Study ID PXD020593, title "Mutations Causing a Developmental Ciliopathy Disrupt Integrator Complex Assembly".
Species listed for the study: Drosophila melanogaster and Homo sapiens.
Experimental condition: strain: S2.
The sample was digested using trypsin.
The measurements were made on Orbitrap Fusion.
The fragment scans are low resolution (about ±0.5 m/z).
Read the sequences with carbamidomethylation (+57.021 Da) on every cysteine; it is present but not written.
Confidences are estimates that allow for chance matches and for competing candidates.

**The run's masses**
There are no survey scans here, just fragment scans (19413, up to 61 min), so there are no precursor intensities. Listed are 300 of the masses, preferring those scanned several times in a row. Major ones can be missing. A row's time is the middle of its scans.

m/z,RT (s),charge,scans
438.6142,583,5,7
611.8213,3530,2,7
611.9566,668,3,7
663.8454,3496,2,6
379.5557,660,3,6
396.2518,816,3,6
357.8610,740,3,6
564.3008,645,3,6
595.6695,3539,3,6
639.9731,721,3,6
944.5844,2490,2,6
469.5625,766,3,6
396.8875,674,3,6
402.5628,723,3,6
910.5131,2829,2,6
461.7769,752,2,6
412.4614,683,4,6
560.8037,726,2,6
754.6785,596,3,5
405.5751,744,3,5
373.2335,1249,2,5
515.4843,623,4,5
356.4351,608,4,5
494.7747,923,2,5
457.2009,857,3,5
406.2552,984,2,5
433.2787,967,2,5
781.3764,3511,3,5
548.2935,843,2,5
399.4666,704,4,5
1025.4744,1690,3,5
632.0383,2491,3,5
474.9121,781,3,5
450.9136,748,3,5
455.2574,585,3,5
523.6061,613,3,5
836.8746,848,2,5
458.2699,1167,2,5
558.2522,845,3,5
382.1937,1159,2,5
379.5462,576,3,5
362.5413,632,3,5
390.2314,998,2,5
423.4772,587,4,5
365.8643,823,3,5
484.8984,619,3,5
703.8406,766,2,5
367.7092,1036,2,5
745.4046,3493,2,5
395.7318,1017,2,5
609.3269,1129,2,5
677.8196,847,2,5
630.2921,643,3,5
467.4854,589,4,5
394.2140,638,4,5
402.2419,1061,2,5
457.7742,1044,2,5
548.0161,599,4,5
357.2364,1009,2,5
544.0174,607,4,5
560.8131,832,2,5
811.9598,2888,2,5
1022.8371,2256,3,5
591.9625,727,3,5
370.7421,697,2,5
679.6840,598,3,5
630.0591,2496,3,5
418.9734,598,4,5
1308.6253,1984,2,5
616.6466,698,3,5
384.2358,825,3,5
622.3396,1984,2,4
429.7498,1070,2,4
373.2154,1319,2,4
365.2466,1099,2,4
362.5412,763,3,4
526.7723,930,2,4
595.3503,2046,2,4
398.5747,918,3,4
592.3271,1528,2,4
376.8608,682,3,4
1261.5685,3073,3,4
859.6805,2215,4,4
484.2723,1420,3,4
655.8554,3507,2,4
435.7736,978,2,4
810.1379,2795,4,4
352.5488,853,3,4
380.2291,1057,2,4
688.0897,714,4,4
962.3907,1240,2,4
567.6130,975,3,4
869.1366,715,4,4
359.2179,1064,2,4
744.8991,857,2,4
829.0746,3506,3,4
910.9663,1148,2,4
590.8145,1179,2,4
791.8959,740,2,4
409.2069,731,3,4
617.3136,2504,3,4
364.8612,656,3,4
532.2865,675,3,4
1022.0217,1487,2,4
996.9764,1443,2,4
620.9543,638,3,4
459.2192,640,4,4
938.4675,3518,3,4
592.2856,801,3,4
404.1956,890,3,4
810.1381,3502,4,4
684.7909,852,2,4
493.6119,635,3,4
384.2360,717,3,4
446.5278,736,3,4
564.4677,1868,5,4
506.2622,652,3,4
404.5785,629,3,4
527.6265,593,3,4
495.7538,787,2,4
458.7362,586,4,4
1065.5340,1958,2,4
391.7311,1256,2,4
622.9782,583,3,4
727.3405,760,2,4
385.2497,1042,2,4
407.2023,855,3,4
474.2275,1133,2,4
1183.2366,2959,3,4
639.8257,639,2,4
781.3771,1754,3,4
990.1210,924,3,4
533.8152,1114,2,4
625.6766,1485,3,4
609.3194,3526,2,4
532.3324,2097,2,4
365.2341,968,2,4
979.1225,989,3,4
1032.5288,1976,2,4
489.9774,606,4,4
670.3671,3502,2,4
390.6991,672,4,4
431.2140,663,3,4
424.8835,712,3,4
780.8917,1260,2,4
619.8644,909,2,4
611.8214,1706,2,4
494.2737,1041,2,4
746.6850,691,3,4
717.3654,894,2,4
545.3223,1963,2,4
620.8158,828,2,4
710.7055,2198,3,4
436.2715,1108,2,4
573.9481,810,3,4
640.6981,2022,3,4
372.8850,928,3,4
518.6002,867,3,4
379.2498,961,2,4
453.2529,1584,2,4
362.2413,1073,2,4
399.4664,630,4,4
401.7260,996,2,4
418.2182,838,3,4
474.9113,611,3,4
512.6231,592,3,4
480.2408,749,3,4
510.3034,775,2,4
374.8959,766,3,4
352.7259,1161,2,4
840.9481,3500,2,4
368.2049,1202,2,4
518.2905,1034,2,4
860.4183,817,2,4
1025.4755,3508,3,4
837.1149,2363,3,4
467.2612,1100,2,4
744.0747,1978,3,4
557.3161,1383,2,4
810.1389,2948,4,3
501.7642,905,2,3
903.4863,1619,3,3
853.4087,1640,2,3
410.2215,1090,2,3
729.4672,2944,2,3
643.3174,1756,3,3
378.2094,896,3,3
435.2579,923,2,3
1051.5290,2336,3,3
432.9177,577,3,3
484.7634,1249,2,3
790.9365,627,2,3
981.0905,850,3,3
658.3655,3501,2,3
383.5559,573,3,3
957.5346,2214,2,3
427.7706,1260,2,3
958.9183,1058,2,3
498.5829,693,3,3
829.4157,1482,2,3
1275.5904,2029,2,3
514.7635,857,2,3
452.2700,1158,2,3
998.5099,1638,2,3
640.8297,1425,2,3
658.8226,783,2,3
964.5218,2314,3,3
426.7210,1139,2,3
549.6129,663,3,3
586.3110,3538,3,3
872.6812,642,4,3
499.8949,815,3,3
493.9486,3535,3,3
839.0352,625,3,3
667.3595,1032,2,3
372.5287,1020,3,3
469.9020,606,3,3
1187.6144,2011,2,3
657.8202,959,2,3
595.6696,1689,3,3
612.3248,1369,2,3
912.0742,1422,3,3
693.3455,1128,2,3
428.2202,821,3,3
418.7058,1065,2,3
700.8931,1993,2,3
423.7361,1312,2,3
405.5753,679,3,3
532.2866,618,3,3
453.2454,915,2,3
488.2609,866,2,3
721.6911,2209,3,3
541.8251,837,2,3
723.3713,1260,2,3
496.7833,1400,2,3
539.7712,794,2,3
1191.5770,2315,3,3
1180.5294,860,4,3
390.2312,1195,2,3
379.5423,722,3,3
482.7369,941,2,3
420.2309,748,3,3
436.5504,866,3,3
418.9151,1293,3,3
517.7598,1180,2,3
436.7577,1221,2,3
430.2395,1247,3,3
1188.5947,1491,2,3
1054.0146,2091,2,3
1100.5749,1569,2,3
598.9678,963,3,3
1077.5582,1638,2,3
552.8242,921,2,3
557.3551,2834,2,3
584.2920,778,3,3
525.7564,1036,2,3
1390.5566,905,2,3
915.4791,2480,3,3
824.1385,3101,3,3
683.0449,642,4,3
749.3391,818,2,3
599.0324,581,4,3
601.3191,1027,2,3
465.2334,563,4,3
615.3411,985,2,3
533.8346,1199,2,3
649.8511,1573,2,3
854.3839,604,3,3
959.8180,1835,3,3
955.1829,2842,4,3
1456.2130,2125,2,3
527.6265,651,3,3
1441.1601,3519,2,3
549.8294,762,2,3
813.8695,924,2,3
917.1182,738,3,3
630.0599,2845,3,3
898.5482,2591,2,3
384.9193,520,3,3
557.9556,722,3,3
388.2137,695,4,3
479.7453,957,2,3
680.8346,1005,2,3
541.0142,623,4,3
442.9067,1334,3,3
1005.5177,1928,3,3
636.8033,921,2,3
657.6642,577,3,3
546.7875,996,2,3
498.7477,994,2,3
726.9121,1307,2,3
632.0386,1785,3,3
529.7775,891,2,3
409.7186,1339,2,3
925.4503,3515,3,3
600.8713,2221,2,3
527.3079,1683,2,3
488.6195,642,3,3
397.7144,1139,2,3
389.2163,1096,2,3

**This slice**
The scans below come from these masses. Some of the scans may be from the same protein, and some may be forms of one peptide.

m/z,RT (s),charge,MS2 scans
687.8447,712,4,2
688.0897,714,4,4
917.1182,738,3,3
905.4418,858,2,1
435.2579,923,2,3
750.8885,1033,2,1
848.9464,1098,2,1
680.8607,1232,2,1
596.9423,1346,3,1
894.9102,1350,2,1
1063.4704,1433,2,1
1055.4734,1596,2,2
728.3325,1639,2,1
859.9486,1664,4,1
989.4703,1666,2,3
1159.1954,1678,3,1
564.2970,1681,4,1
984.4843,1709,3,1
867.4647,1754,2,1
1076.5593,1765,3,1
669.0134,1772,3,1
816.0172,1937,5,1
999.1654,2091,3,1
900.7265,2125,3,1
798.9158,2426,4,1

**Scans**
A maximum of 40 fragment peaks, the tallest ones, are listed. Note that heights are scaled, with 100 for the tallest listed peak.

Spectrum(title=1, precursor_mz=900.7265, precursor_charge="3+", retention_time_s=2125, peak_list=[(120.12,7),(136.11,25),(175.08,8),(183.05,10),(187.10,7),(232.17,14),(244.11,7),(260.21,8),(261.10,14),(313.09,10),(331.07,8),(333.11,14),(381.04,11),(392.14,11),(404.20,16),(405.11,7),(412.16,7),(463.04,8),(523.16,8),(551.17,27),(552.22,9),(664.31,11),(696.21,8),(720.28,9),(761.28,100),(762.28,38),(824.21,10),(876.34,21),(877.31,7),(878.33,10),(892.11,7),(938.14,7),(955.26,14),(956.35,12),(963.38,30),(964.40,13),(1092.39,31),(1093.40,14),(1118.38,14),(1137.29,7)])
Marked peaks:
- 175.08: y(1)
- 232.17: y(2)
- 333.11: y(3)
- 404.20: y(4)
- 551.17: y(5)
- 664.31: y(6)
- 761.28: y(7)
- 381.04: y(7)²⁺
- 876.34: y(8)
- 963.38: y(9)
- 1092.39: y(10)
- 696.21: b(6)
- 824.21: b(7)
- 955.26: b(8)
- 1118.38: b(9)
- 120.12: immonium F
- 136.11: immonium Y
- 552.22: y(5) iso1
- 762.28: y(7) iso1
- 877.31: y(8) iso1
- 964.40: y(9) iso1
- 1093.40: y(10) iso1
Proposed sequence: TSSEQYQMYIDMMESDPIFATGR - 0.99

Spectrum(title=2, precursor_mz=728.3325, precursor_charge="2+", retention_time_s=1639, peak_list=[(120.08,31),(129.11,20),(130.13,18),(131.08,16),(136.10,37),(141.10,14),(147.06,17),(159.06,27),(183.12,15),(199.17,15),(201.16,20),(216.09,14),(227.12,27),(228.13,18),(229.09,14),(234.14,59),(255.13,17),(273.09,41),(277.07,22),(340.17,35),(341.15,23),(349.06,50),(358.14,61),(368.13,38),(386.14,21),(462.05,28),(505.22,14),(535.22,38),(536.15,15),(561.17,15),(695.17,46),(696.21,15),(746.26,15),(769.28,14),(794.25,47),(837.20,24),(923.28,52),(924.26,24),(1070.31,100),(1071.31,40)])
Marked peaks:
- 147.06: y(1)
- 234.14: y(2)
- 349.06: y(3)
- 535.22: y(4)
- 695.17: y(5)
- 794.25: y(6)
- 923.28: y(7)
- 462.05: y(7)²⁺
- 1070.31: y(8)
- 273.09: b(4)
- 386.14: b(5)
- 129.11: y(1)-H2O
- 141.10: b(2)-H2O
- 255.13: b(4)-H2O
- 368.13: b(5)-H2O
- 358.14: a(5)
- 505.22: a(6)
- 216.09: b(3) or y(2)-H2O
- 120.08: immonium F
- 536.15: y(4) iso1
- 696.21: y(5) iso1
- 924.26: y(7) iso1
- 1071.31: y(8) iso1
Proposed sequence: GTGGIFEVCWN[Deamidated]SK - 0.99

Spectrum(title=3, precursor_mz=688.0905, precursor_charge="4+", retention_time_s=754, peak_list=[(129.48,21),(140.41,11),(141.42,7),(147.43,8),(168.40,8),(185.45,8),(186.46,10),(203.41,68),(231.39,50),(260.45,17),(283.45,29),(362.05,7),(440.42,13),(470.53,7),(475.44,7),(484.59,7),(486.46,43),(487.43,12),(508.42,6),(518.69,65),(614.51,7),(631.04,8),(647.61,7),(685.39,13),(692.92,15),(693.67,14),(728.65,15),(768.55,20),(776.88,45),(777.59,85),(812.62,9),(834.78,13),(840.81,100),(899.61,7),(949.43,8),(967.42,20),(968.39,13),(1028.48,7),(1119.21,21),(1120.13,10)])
Marked peaks:
- 147.43: y(1)
- 260.45: y(2)
- 486.46: y(4)
- 614.51: y(5)
- 685.39: y(6)
- 1028.48: y(9)
- 692.92: y(13)²⁺
- 728.65: y(14)²⁺
- 776.88: y(15)²⁺
- 518.69: y(15)³⁺
- 812.62: y(16)²⁺
- 899.61: y(18)²⁺
- 1119.21: y(23)²⁺
- 840.81: y(26)³⁺
- 231.39: b(2)
- 203.41: a(2)
- 487.43: y(4) iso1
Proposed sequence: TEPGKPGAVDSSAPAGGNQNNN[Deamidated]AKPEIK - 0.40; or TEPGKPGAVDSSAPAGGNQN[Deamidated]NNAKPEIK - 0.20; or TEPGKPGAVDSSAPAGGNQNN[Deamidated]NAKPEIK - 0.15; or TEPGKPGAVDSSAPAGGN[Deamidated]QNNNAKPEIK - 0.10; or none of these - 0.15

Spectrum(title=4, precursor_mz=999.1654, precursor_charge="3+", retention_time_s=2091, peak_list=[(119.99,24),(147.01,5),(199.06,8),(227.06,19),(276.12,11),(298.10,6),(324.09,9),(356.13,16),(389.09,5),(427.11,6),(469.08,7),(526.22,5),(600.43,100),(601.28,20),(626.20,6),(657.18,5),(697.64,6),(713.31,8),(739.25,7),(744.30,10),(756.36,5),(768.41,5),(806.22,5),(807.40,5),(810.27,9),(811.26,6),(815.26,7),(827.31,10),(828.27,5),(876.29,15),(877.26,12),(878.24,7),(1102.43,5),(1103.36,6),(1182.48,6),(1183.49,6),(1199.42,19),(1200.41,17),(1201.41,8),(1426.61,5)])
Marked peaks:
- 147.01: y(1)
- 876.29: y(7)
- 1102.43: y(9)
- 1199.42: y(10)
- 600.43: y(10)²⁺
- 227.06: b(2)
- 526.22: b(5)
- 657.18: b(6)
- 756.36: b(7)
- 827.31: b(8)
- 276.12: y(2)-H2O
- 389.09: y(3)-H2O
- 768.41: y(13)-H2O²⁺
- 324.09: b(3)-NH3
- 739.25: b(7)-NH3
- 810.27: b(8)-NH3
- 199.06: a(2)
- 427.11: a(4)
- 119.99: immonium F
- 828.27: b(8) iso1
- 1200.41: y(10) iso1
Proposed sequence: ILNNAMVAPEEIFQPEPPEPEENLFK - 0.90

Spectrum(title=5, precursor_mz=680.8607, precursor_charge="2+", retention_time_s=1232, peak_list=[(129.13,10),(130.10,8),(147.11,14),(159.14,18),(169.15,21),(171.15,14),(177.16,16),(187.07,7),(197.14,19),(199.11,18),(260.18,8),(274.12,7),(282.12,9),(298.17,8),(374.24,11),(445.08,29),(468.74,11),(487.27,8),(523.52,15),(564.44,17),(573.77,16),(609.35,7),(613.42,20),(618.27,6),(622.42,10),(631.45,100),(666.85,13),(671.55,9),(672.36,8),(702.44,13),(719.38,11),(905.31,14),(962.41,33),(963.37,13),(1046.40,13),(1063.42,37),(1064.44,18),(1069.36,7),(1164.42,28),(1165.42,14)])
Marked peaks:
- 147.11: y(1)
- 260.18: y(2)
- 374.24: y(3)
- 487.27: y(4)
- 618.27: y(5)
- 719.38: y(6)
- 905.31: y(8)
- 962.41: y(9)
- 1063.42: y(10)
- 1164.42: y(11)
- 631.45: y(12)²⁺
- 197.14: b(2)
- 298.17: b(3)
- 129.13: y(1)-H2O
- 1046.40: y(10)-NH3
- 573.77: y(11)-H2O²⁺
- 622.42: y(12)-H2O²⁺
- 169.15: a(2)
- 671.55: parent-H2O²⁺
- 963.37: y(9) iso1
- 1064.44: y(10) iso1
- 1165.42: y(11) iso1
Proposed sequence: VPTTGGETMLNLK - 0.99

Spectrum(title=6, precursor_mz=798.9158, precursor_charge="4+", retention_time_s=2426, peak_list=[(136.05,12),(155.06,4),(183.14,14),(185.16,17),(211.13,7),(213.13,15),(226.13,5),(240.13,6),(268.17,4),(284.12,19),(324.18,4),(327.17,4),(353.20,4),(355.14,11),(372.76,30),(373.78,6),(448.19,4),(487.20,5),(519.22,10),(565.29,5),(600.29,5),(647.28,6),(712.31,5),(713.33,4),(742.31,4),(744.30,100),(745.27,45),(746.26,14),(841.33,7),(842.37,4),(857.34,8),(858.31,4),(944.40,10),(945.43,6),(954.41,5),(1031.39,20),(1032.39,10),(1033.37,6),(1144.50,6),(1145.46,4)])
Marked peaks:
- 448.19: y(3)
- 519.22: y(4)
- 647.28: y(5)
- 324.18: y(5)²⁺
- 744.30: y(6)
- 372.76: y(6)²⁺
- 857.34: y(7)
- 944.40: y(8)
- 1031.39: y(9)
- 1144.50: y(10)
- 213.13: b(2)
- 284.12: b(3)
- 355.14: b(4)
- 565.29: b(6)
- 712.31: b(7)
- 841.33: b(8)
- 954.41: b(9)
- 185.16: a(2)
- 327.17: a(4)
- 136.05: immonium Y
- 745.27: y(6) iso1
- 842.37: b(8) iso1
- 858.31: y(7) iso1
- 945.43: y(8) iso1
- 1032.39: y(9) iso1
- 1145.46: y(10) iso1
Proposed sequence: LVAAPLFELYDNSQGYGPIISSLPQALCR - 0.99

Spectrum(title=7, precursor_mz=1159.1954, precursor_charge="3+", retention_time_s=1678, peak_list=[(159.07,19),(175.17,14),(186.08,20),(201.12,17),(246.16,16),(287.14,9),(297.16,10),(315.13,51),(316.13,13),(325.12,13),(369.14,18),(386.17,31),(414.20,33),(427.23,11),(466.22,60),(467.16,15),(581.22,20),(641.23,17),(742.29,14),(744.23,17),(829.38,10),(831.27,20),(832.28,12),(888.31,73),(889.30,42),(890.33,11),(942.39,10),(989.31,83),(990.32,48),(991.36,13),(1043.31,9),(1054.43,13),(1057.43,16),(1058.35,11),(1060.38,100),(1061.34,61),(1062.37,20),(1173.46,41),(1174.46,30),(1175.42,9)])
Marked peaks:
- 175.17: y(1)
- 246.16: y(2)
- 466.22: y(4)
- 581.22: y(5)
- 744.23: y(6)
- 831.27: y(7)
- 888.31: y(8)
- 989.31: y(9)
- 1060.38: y(10)
- 1173.46: y(11)
- 186.08: b(3)
- 315.13: b(4)
- 414.20: b(5)
- 1054.43: b(11)
- 829.38: b(16)²⁺
- 297.16: b(4)-H2O
- 287.14: a(4)
- 159.07: immonium W
- 467.16: y(4) iso1
- 832.28: y(7) iso1
- 889.30: y(8) iso1
- 990.32: y(9) iso1
- 1061.34: y(10) iso1
- 1174.46: y(11) iso1
Proposed sequence: GGAEVPSNKDVTSLDWNCDGSLLATGSYDGYAR - 0.99

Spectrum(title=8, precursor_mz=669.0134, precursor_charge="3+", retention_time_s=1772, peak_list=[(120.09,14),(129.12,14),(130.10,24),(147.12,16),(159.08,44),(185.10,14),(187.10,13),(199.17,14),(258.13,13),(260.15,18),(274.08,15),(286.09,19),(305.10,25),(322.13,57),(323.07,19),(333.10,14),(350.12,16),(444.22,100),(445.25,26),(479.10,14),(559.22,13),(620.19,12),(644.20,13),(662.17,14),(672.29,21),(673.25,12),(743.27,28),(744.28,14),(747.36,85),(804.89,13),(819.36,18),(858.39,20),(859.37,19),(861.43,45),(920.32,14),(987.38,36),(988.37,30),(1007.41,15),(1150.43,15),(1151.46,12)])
Marked peaks:
- 147.12: y(1)
- 819.36: y(7)
- 920.32: y(8)
- 1007.41: y(9)
- 274.08: b(2)
- 258.13: b(4)²⁺
- 644.20: b(5)
- 743.27: b(6)
- 129.12: y(1)-H2O
- 130.10: y(1)-NH3
- 672.29: y(13)-H2O²⁺
- 744.28: b(6) iso1
Proposed sequence: LCLQEVLAASTDTQQLSK - 0.90

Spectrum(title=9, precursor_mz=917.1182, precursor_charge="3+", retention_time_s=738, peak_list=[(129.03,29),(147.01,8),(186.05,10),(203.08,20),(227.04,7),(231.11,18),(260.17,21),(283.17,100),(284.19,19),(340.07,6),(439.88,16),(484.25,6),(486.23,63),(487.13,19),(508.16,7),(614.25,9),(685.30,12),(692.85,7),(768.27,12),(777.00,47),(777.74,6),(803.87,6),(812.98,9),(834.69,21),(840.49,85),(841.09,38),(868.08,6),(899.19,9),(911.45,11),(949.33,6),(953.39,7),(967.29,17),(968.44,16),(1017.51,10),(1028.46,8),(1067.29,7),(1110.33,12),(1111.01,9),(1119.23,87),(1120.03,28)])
Marked peaks:
- 147.01: y(1)
- 260.17: y(2)
- 486.23: y(4)
- 614.25: y(5)
- 685.30: y(6)
- 1028.46: y(9)
- 692.85: y(13)²⁺
- 777.00: y(15)²⁺
- 899.19: y(18)²⁺
- 1119.23: y(23)²⁺
- 840.49: y(26)³⁺
- 231.11: b(2)
- 129.03: y(1)-H2O
- 203.08: a(2)
- 911.45: parent-H2O³⁺
- 487.13: y(4) iso1
Proposed sequence: TEPGKPGAVDSSAPAGGNQNNN[Deamidated]AKPEIK - 0.50; or TEPGKPGAVDSSAPAGGNQN[Deamidated]NNAKPEIK - 0.15; or TEPGKPGAVDSSAPAGGNQNN[Deamidated]NAKPEIK - 0.15; or TEPGKPGAVDSSAPAGGN[Deamidated]QNNNAKPEIK - 0.05; or none of these - 0.15

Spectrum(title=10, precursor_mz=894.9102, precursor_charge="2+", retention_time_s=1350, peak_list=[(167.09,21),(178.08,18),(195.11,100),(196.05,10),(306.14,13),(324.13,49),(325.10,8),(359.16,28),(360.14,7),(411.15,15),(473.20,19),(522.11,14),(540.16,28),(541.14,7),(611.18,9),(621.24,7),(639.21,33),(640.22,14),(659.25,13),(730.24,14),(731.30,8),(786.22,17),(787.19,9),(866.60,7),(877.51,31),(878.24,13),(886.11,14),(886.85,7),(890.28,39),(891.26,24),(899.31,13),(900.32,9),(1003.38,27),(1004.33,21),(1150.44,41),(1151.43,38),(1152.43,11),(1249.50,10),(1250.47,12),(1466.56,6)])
Marked peaks:
- 359.16: y(3)
- 473.20: y(4)
- 659.25: y(5)
- 730.24: y(6)
- 890.28: y(7)
- 1003.38: y(8)
- 1150.44: y(9)
- 1249.50: y(10)
- 866.60: y(14)²⁺
- 195.11: b(2)
- 324.13: b(3)
- 411.15: b(4)
- 540.16: b(5)
- 639.21: b(6)
- 786.22: b(7)
- 899.31: b(8)
- 306.14: b(3)-H2O
- 522.11: b(5)-H2O
- 621.24: b(6)-H2O
- 167.09: a(2)
- 611.18: a(6)
- 886.11: parent-H2O²⁺
- 886.85: parent-NH3²⁺
- 360.14: y(3) iso1
- 541.14: b(5) iso1
- 640.22: b(6) iso1
- 731.30: y(6) iso1
- 787.19: b(7) iso1
- 891.26: y(7) iso1
- 900.32: b(8) iso1
- 1004.33: y(8) iso1
Proposed sequence: GHESEVFICAWNPSR - 0.99

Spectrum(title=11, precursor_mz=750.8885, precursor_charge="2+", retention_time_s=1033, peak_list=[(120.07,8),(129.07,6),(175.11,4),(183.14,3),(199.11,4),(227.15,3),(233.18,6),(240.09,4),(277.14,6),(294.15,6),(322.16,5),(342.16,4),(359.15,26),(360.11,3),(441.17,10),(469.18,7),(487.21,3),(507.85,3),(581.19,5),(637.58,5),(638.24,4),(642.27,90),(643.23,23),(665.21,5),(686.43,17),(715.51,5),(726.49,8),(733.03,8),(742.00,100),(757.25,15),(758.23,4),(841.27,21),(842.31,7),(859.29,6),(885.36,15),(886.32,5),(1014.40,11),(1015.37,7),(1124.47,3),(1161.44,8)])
Marked peaks:
- 175.11: y(1)
- 359.15: y(3)
- 642.27: y(6)
- 757.25: y(7)
- 885.36: y(8)
- 1014.40: y(9)
- 507.85: y(9)²⁺
- 1161.44: y(10)
- 581.19: y(10)²⁺
- 686.43: y(12)²⁺
- 487.21: b(4)
- 859.29: b(7)
- 342.16: y(3)-NH3
- 441.17: y(4)-NH3
- 322.16: b(3)-H2O
- 469.18: b(4)-H2O
- 841.27: b(7)-H2O
- 1124.47: b(10)-H2O
- 199.11: a(2)
- 742.00: parent-H2O²⁺
- 120.07: immonium F
- 360.11: y(3) iso1
- 643.23: y(6) iso1
- 758.23: y(7) iso1
- 886.32: y(8) iso1
Proposed sequence: EPLFEKDPSVPSR - 0.99

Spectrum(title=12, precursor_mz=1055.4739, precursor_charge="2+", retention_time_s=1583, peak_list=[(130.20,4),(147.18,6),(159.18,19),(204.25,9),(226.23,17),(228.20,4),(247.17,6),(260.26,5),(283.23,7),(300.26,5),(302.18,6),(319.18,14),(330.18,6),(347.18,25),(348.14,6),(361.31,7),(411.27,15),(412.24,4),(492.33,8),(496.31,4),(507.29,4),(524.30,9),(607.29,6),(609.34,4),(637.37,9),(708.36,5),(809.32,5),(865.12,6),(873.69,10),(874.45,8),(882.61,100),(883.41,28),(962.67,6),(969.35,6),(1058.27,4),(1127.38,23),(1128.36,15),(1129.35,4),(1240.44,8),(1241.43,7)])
Marked peaks:
- 147.18: y(1)
- 260.26: y(2)
- 361.31: y(3)
- 492.33: y(4)
- 607.29: y(5)
- 809.32: y(7)
- 969.35: y(8)
- 1127.38: y(10)
- 1240.44: y(11)
- 882.61: y(16)²⁺
- 962.67: y(17)²⁺
- 347.18: b(2)
- 130.20: y(1)-NH3
- 873.69: y(16)-H2O²⁺
- 319.18: a(2)
- 1128.36: y(10) iso1
- 1241.43: y(11) iso1
Proposed sequence: WCPQGQLLASCSDDMTLK - 0.99

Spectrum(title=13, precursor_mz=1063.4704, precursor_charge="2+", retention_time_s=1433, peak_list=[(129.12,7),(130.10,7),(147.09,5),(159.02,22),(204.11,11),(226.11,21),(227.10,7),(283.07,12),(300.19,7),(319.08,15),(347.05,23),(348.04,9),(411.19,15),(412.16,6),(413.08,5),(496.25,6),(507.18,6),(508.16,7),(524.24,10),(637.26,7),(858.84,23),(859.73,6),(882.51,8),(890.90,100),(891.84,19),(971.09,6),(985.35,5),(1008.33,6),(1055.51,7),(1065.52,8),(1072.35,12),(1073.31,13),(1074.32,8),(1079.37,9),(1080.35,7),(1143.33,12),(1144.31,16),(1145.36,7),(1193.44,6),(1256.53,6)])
Against scan 12, the neutral mass is about 15.99 Da heavier. The peaks in common include that scan's b(2) and y(1). Shifted by that mass, divided by the ion's charge: scan 12's y(4) to 508.16, y(8) to 985.35, y(10) to 1143.33, y(11) to 1256.53, y(16)²⁺ to 890.90.
Marked peaks:
- 147.09: y(1)
- 508.16: y(4)
- 985.35: y(8)
- 1072.35: y(9)
- 1143.33: y(10)
- 1256.53: y(11)
- 890.90: y(16)²⁺
- 347.05: b(2)
- 129.12: y(1)-H2O
- 319.08: a(2)
Proposed sequence: WCPQGQLLASCSDDM[Oxidation]TLK - 0.90

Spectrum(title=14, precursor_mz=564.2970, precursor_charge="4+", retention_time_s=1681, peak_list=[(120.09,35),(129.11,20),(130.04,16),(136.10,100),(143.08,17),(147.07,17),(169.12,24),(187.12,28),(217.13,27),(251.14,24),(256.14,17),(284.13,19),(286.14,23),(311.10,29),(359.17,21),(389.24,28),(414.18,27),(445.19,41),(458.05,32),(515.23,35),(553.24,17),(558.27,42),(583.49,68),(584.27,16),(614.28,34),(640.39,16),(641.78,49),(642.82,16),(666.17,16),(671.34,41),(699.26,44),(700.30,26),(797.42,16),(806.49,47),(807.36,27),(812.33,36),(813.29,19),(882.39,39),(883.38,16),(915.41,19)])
Marked peaks:
- 147.07: y(1)
- 359.17: y(3)
- 553.24: y(5)
- 882.39: y(8)
- 583.49: y(10)²⁺
- 640.39: y(11)²⁺
- 614.28: y(16)³⁺
- 251.14: b(2)
- 414.18: b(3)
- 699.26: b(6)
- 812.33: b(7)
- 129.11: y(1)-H2O
- 389.24: y(10)³⁺ or y(7)-H2O²⁺
- 136.10: immonium Y
- 700.30: b(6) iso1
- 813.29: b(7) iso1
- 883.38: y(8) iso1
Proposed sequence: LHYVGELYNPWSEIGHVIK - 0.99

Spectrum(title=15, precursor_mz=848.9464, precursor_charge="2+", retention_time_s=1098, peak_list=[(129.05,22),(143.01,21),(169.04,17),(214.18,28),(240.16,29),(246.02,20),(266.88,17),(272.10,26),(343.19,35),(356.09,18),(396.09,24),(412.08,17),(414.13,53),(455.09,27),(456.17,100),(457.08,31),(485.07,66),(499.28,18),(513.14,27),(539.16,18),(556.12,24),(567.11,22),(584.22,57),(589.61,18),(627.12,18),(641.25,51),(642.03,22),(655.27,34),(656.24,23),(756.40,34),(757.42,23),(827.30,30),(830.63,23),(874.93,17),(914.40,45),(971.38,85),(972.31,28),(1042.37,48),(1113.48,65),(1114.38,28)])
Marked peaks:
- 246.02: y(2)
- 456.17: y(4)
- 641.25: y(6)
- 756.40: y(7)
- 827.30: y(8)
- 914.40: y(9)
- 971.38: y(10)
- 1042.37: y(11)
- 1113.48: y(12)
- 143.01: b(2)
- 214.18: b(3)
- 414.13: b(5)
- 485.07: b(6)
- 655.27: b(8)
- 129.05: y(1)-H2O
- 266.88: b(4)-H2O
- 396.09: b(5)-H2O
- 556.12: a(7)
- 627.12: a(8)
- 567.11: y(5)-NH3 or b(7)-NH3
- 584.22: b(7) or y(5)
- 457.08: y(4) iso1
- 972.31: y(10) iso1
- 1114.38: y(12) iso1
Proposed sequence: AAAAEAVAAGSAN[Deamidated]GQPLVK - 0.90; or AAAAEAVAAGSANGQ[Deamidated]PLVK - 0.05

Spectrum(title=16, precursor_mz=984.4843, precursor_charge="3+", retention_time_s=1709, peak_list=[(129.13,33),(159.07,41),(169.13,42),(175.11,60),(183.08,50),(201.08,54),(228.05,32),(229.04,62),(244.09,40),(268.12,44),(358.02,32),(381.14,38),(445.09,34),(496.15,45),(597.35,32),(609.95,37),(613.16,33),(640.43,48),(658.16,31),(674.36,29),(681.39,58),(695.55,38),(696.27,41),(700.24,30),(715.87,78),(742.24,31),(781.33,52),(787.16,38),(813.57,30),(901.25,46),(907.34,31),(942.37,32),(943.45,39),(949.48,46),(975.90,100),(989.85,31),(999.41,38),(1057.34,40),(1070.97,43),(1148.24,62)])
Marked peaks:
- 175.11: y(1)
- 613.16: y(4)
- 742.24: y(5)
- 942.37: y(7)
- 1057.34: y(8)
- 781.33: y(12)²⁺
- 169.13: b(2)
- 268.12: b(3)
- 381.14: b(4)
- 696.27: b(13)²⁺
Proposed sequence: APVLTPSHYPQAQMPIYDTVEFYQR - 0.90

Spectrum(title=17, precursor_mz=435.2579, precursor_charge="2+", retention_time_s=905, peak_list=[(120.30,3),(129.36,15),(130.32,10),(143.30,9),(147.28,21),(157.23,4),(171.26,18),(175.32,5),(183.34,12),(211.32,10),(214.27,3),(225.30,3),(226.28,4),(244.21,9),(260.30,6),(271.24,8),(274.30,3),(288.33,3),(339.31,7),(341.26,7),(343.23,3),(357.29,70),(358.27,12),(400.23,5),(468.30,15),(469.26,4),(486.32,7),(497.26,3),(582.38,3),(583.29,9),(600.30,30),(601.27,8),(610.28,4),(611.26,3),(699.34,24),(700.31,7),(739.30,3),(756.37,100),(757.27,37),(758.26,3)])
Marked peaks:
- 147.28: y(1)
- 260.30: y(2)
- 357.29: y(3)
- 486.32: y(4)
- 600.30: y(5)
- 699.34: y(6)
- 756.37: y(7)
- 171.26: b(2)
- 610.28: b(6)
- 339.31: y(3)-H2O
- 468.30: y(4)-H2O
- 583.29: y(5)-NH3
- 143.30: a(2)
- 358.27: y(3) iso1
- 601.27: y(5) iso1
- 700.31: y(6) iso1
- 757.27: y(7) iso1
Proposed sequence: LGVNEPIK - 0.99

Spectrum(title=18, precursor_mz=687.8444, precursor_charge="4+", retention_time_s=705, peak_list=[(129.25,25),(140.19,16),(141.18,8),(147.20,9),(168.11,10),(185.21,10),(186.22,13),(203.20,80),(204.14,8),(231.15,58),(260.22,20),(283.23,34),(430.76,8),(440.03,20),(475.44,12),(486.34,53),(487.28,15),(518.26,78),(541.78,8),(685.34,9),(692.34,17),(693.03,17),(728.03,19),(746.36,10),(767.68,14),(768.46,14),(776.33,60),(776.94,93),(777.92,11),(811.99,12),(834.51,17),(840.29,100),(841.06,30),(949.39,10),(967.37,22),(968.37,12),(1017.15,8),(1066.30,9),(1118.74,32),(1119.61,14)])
Marked peaks:
- 147.20: y(1)
- 260.22: y(2)
- 486.34: y(4)
- 685.34: y(6)
- 692.34: y(13)²⁺
- 728.03: y(14)²⁺
- 776.33: y(15)²⁺
- 518.26: y(15)³⁺
- 811.99: y(16)²⁺
- 541.78: y(16)³⁺
- 1118.74: y(23)²⁺
- 746.36: y(23)³⁺
- 840.29: y(26)³⁺
- 231.15: b(2)
- 203.20: a(2)
- 487.28: y(4) iso1
Proposed sequence: TEPGKPGAVDSSAPAGGNQNNNAKPEIK - 0.90

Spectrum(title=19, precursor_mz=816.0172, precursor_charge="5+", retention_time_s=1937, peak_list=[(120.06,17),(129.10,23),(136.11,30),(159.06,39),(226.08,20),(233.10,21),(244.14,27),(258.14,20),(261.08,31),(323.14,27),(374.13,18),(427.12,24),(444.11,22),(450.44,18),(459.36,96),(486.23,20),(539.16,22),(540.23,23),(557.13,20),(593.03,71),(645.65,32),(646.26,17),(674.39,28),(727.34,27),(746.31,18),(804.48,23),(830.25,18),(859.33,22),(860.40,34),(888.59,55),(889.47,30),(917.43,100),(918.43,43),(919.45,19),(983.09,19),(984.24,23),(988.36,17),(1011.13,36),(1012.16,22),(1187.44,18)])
Marked peaks:
- 244.14: y(2)
- 917.43: y(8)
- 459.36: y(8)²⁺
- 888.59: y(15)²⁺
- 988.36: y(24)³⁺
- 258.14: b(2)
- 444.11: b(3)
- 557.13: b(4)
- 129.10: y(1)-H2O
- 226.08: y(2)-H2O
- 427.12: b(3)-NH3
- 539.16: b(4)-H2O
- 540.23: b(4)-NH3
- 984.24: b(8)-NH3
- 120.06: immonium F
- 136.11: immonium Y
- 159.06: immonium W
- 918.43: y(8) iso1
Proposed sequence: QEWIVEDTIGNWWRPNFEPPQYPYIPPHITKPK - 0.90

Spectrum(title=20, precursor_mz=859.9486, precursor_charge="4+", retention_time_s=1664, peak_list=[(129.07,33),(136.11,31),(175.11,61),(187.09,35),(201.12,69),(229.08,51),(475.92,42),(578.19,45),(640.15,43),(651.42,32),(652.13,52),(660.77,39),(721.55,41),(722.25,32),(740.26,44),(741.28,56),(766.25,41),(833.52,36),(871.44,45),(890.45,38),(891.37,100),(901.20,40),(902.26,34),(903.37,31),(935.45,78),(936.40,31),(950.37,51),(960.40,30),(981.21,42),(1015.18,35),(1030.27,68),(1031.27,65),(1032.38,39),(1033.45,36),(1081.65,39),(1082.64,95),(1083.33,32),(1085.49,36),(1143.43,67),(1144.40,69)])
Marked peaks:
- 740.26: y(7)
- 950.37: y(9)
- 1144.40: b(21)²⁺
- 129.07: y(1)-H2O
Proposed sequence: THACQPQQMATTEAHIPTLLGVTPLGPTPLQK - 0.90

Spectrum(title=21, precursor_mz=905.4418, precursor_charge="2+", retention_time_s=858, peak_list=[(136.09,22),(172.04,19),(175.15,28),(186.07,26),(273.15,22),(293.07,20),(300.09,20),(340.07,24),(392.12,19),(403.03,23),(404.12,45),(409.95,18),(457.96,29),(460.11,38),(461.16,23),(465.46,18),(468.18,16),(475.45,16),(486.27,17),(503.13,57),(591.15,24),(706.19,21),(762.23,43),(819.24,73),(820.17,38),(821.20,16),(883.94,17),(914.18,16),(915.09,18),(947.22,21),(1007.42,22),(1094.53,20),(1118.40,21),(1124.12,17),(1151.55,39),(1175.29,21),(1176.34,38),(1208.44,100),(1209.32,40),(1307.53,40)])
Marked peaks:
- 175.15: y(1)
- 762.23: y(8)
- 1007.42: y(11)
- 1094.53: y(12)
- 1151.55: y(13)
- 1208.44: y(14)
- 1307.53: y(15)
- 404.12: b(4)
- 947.22: b(11)
- 486.27: y(5)-NH3 or b(5)-NH3
- 503.13: y(5) or b(5)
- 1209.32: y(14) iso1
Proposed sequence: MSGQVVGGSSGTASTAGTVR - 0.99

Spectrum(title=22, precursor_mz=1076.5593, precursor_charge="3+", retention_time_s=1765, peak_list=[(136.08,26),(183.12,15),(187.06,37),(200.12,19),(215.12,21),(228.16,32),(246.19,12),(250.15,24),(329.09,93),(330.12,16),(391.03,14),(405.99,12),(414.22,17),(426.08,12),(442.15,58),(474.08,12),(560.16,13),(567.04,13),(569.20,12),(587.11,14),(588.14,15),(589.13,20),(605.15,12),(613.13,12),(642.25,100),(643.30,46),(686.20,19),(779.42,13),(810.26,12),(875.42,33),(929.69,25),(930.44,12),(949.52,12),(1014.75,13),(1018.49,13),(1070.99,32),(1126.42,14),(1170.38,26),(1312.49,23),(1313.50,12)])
Marked peaks:
- 642.25: y(6)
- 686.20: y(12)²⁺
- 1312.49: y(23)²⁺
- 875.42: y(23)³⁺
- 929.69: y(24)³⁺
- 215.12: b(2)
- 329.09: b(3)
- 442.15: b(4)
- 605.15: b(5)
- 187.06: a(2)
- 414.22: a(4)
- 1018.49: y(18)²⁺ or b(27)³⁺
- 136.08: immonium Y
- 643.30: y(6) iso1
Proposed sequence: TINLYPLTNYTFGTKEPLFEKDPSVPSR - 0.90

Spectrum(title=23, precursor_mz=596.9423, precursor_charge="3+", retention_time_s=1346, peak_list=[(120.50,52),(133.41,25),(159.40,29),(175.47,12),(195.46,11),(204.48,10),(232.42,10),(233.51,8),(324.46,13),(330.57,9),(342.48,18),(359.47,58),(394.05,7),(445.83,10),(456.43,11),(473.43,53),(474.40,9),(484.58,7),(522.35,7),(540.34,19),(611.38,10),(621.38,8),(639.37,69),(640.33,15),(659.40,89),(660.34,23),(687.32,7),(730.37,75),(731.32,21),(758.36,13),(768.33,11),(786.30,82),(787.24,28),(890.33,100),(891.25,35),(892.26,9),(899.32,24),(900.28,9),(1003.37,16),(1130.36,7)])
The same neutral mass as scan 10, in a different charge state and at about the same time. Shared peaks include that scan's b(7), b(8), y(3), y(4), y(5), y(6), y(7) and y(8).
Marked peaks:
- 359.47: y(3)
- 473.43: y(4)
- 659.40: y(5)
- 330.57: y(5)²⁺
- 730.37: y(6)
- 890.33: y(7)
- 445.83: y(7)²⁺
- 1003.37: y(8)
- 324.46: b(3)
- 540.34: b(5)
- 639.37: b(6)
- 786.30: b(7)
- 394.05: b(7)²⁺
- 899.32: b(8)
- 1130.36: b(10)
- 456.43: y(4)-NH3
- 522.35: b(5)-H2O
- 621.38: b(6)-H2O
- 768.33: b(7)-H2O
- 611.38: a(6)
- 120.50: immonium F
- 159.40: immonium W
- 474.40: y(4) iso1
- 640.33: b(6) iso1
- 660.34: y(5) iso1
- 731.32: y(6) iso1
- 787.24: b(7) iso1
- 891.25: y(7) iso1
- 900.28: b(8) iso1
Proposed sequence: GHESEVFICAWNPSR - 0.99

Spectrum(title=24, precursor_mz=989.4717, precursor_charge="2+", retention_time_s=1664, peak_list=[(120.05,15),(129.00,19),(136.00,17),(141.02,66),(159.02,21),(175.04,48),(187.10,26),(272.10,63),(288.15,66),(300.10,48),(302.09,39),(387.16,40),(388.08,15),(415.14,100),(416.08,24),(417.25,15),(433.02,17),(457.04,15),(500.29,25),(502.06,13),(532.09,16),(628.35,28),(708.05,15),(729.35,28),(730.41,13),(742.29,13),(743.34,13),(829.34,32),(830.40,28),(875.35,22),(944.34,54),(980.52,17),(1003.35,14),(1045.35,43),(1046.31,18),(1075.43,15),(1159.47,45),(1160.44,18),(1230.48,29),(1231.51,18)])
Marked peaks:
- 175.04: y(1)
- 288.15: y(2)
- 500.29: y(4)
- 628.35: y(5)
- 743.34: y(6)
- 830.40: y(7)
- 944.34: y(8)
- 1045.35: y(9)
- 1159.47: y(10)
- 1230.48: y(11)
- 300.10: b(2)
- 415.14: b(3)
- 272.10: a(2)
- 387.16: y(3) or a(3)
- 980.52: parent-H2O²⁺
- 159.02: immonium W
- 416.08: b(3) iso1
- 1046.31: y(9) iso1
- 1160.44: y(10) iso1
- 1231.51: y(11) iso1
Proposed sequence: IWDMSDANTNSN[Deamidated]QLVLR - 0.70; or IWDMSDANTN[Deamidated]SNQLVLR - 0.25

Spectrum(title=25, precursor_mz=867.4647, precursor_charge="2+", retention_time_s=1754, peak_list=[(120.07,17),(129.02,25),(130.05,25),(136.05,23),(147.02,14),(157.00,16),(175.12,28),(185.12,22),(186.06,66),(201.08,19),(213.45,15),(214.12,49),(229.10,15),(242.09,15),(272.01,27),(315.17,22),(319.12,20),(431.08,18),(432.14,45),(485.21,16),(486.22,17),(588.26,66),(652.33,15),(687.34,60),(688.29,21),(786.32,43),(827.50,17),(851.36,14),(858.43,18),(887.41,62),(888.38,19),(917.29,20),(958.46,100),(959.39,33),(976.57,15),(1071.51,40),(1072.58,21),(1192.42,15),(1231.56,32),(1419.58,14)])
Marked peaks:
- 175.12: y(1)
- 319.12: y(3)
- 432.14: y(4)
- 588.26: y(6)
- 687.34: y(7)
- 786.32: y(8)
- 887.41: y(9)
- 958.46: y(10)
- 1071.51: y(11)
- 1231.56: y(12)
- 1419.58: y(14)
- 214.12: b(2)
- 315.17: b(3)
- 157.00: y(1)-H2O
- 485.21: b(5)-H2O
- 486.22: b(5)-NH3
- 186.06: a(2)
- 858.43: parent-H2O²⁺
- 688.29: y(7) iso1
- 888.38: y(9) iso1
- 959.39: y(10) iso1
- 1072.58: y(11) iso1
Proposed sequence: NVTSTCIATVVGVLGSR - 0.99

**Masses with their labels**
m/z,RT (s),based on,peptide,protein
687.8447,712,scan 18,TEPGKPGAVDSSAPAGGNQNNNAKPEIK,ebi
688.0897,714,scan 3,TEPGKPGAVDSSAPAGGNQNNN[Deamidated]AKPEIK (site uncertain),ebi
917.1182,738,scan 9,TEPGKPGAVDSSAPAGGNQNNN[Deamidated]AKPEIK (site uncertain),ebi
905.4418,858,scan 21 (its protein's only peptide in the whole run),MSGQVVGGSSGTASTAGTVR,Trf2 (rests on one peptide)
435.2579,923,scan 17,LGVNEPIK,ebi
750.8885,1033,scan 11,EPLFEKDPSVPSR,Cpsf5
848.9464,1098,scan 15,AAAAEAVAAGSAN[Deamidated]GQPLVK (site uncertain),AMPKalpha
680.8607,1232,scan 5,VPTTGGETMLNLK,prod
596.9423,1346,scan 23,GHESEVFICAWNPSR,ebi
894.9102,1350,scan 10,GHESEVFICAWNPSR,ebi
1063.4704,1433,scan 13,WCPQGQLLASCSDDM[Oxidation]TLK,ebi
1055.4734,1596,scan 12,WCPQGQLLASCSDDMTLK,ebi
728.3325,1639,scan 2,GTGGIFEVCWN[Deamidated]SK,ebi
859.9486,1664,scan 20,THACQPQQMATTEAHIPTLLGVTPLGPTPLQK,Not3
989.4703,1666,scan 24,IWDMSDANTNSN[Deamidated]QLVLR (site uncertain),ebi
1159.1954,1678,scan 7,GGAEVPSNKDVTSLDWNCDGSLLATGSYDGYAR,ebi
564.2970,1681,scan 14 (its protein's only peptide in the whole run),LHYVGELYNPWSEIGHVIK,Upf1 (rests on one peptide)
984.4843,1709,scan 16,APVLTPSHYPQAQMPIYDTVEFYQR,Not3
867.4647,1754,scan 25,NVTSTCIATVVGVLGSR,Scm
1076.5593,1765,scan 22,TINLYPLTNYTFGTKEPLFEKDPSVPSR,Cpsf5
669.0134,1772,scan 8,LCLQEVLAASTDTQQLSK,Scm
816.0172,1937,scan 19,QEWIVEDTIGNWWRPNFEPPQYPYIPPHITKPK,Cpsf5
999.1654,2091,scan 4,ILNNAMVAPEEIFQPEPPEPEENLFK,Scm
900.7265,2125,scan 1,TSSEQYQMYIDMMESDPIFATGR,prod
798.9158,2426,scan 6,LVAAPLFELYDNSQGYGPIISSLPQALCR,Cpsf5

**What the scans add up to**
- Scans 1 and 5: 2 peptides of Regulatory protein zeste (prod, Q7JNE1). These scans cover residues 12-34 and 111-123 of its 346 residues.
- Scans 2, 3, 7, 9, 10, 12, 13, 17, 18, 23 and 24: 7 peptides of F-box-like/WD repeat-containing protein ebi (ebi, Q95RJ9). These scans cover residues 98-125, 353-367, 381-397, 403-435, 521-528, 542-559 and 667-679 of its 700 residues.
- Scans 4, 8 and 25: 3 peptides of Polycomb protein Scm (Scm, Q9VHA0). These scans cover residues 218-234, 290-315 and 451-468 of its 877 residues.
- Scans 6, 11, 19 and 22: 4 peptides of Cleavage and polyadenylation specificity factor subunit 5 (Cpsf5, Q0E8G6). These scans cover residues 46-73, 147-179 and 203-231 of its 237 residues.
- Scans 16 and 20: 2 peptides of CCR4-NOT transcription complex subunit 3 (Not3, Q7K126). These scans cover residues 669-700 and 732-756 of its 844 residues.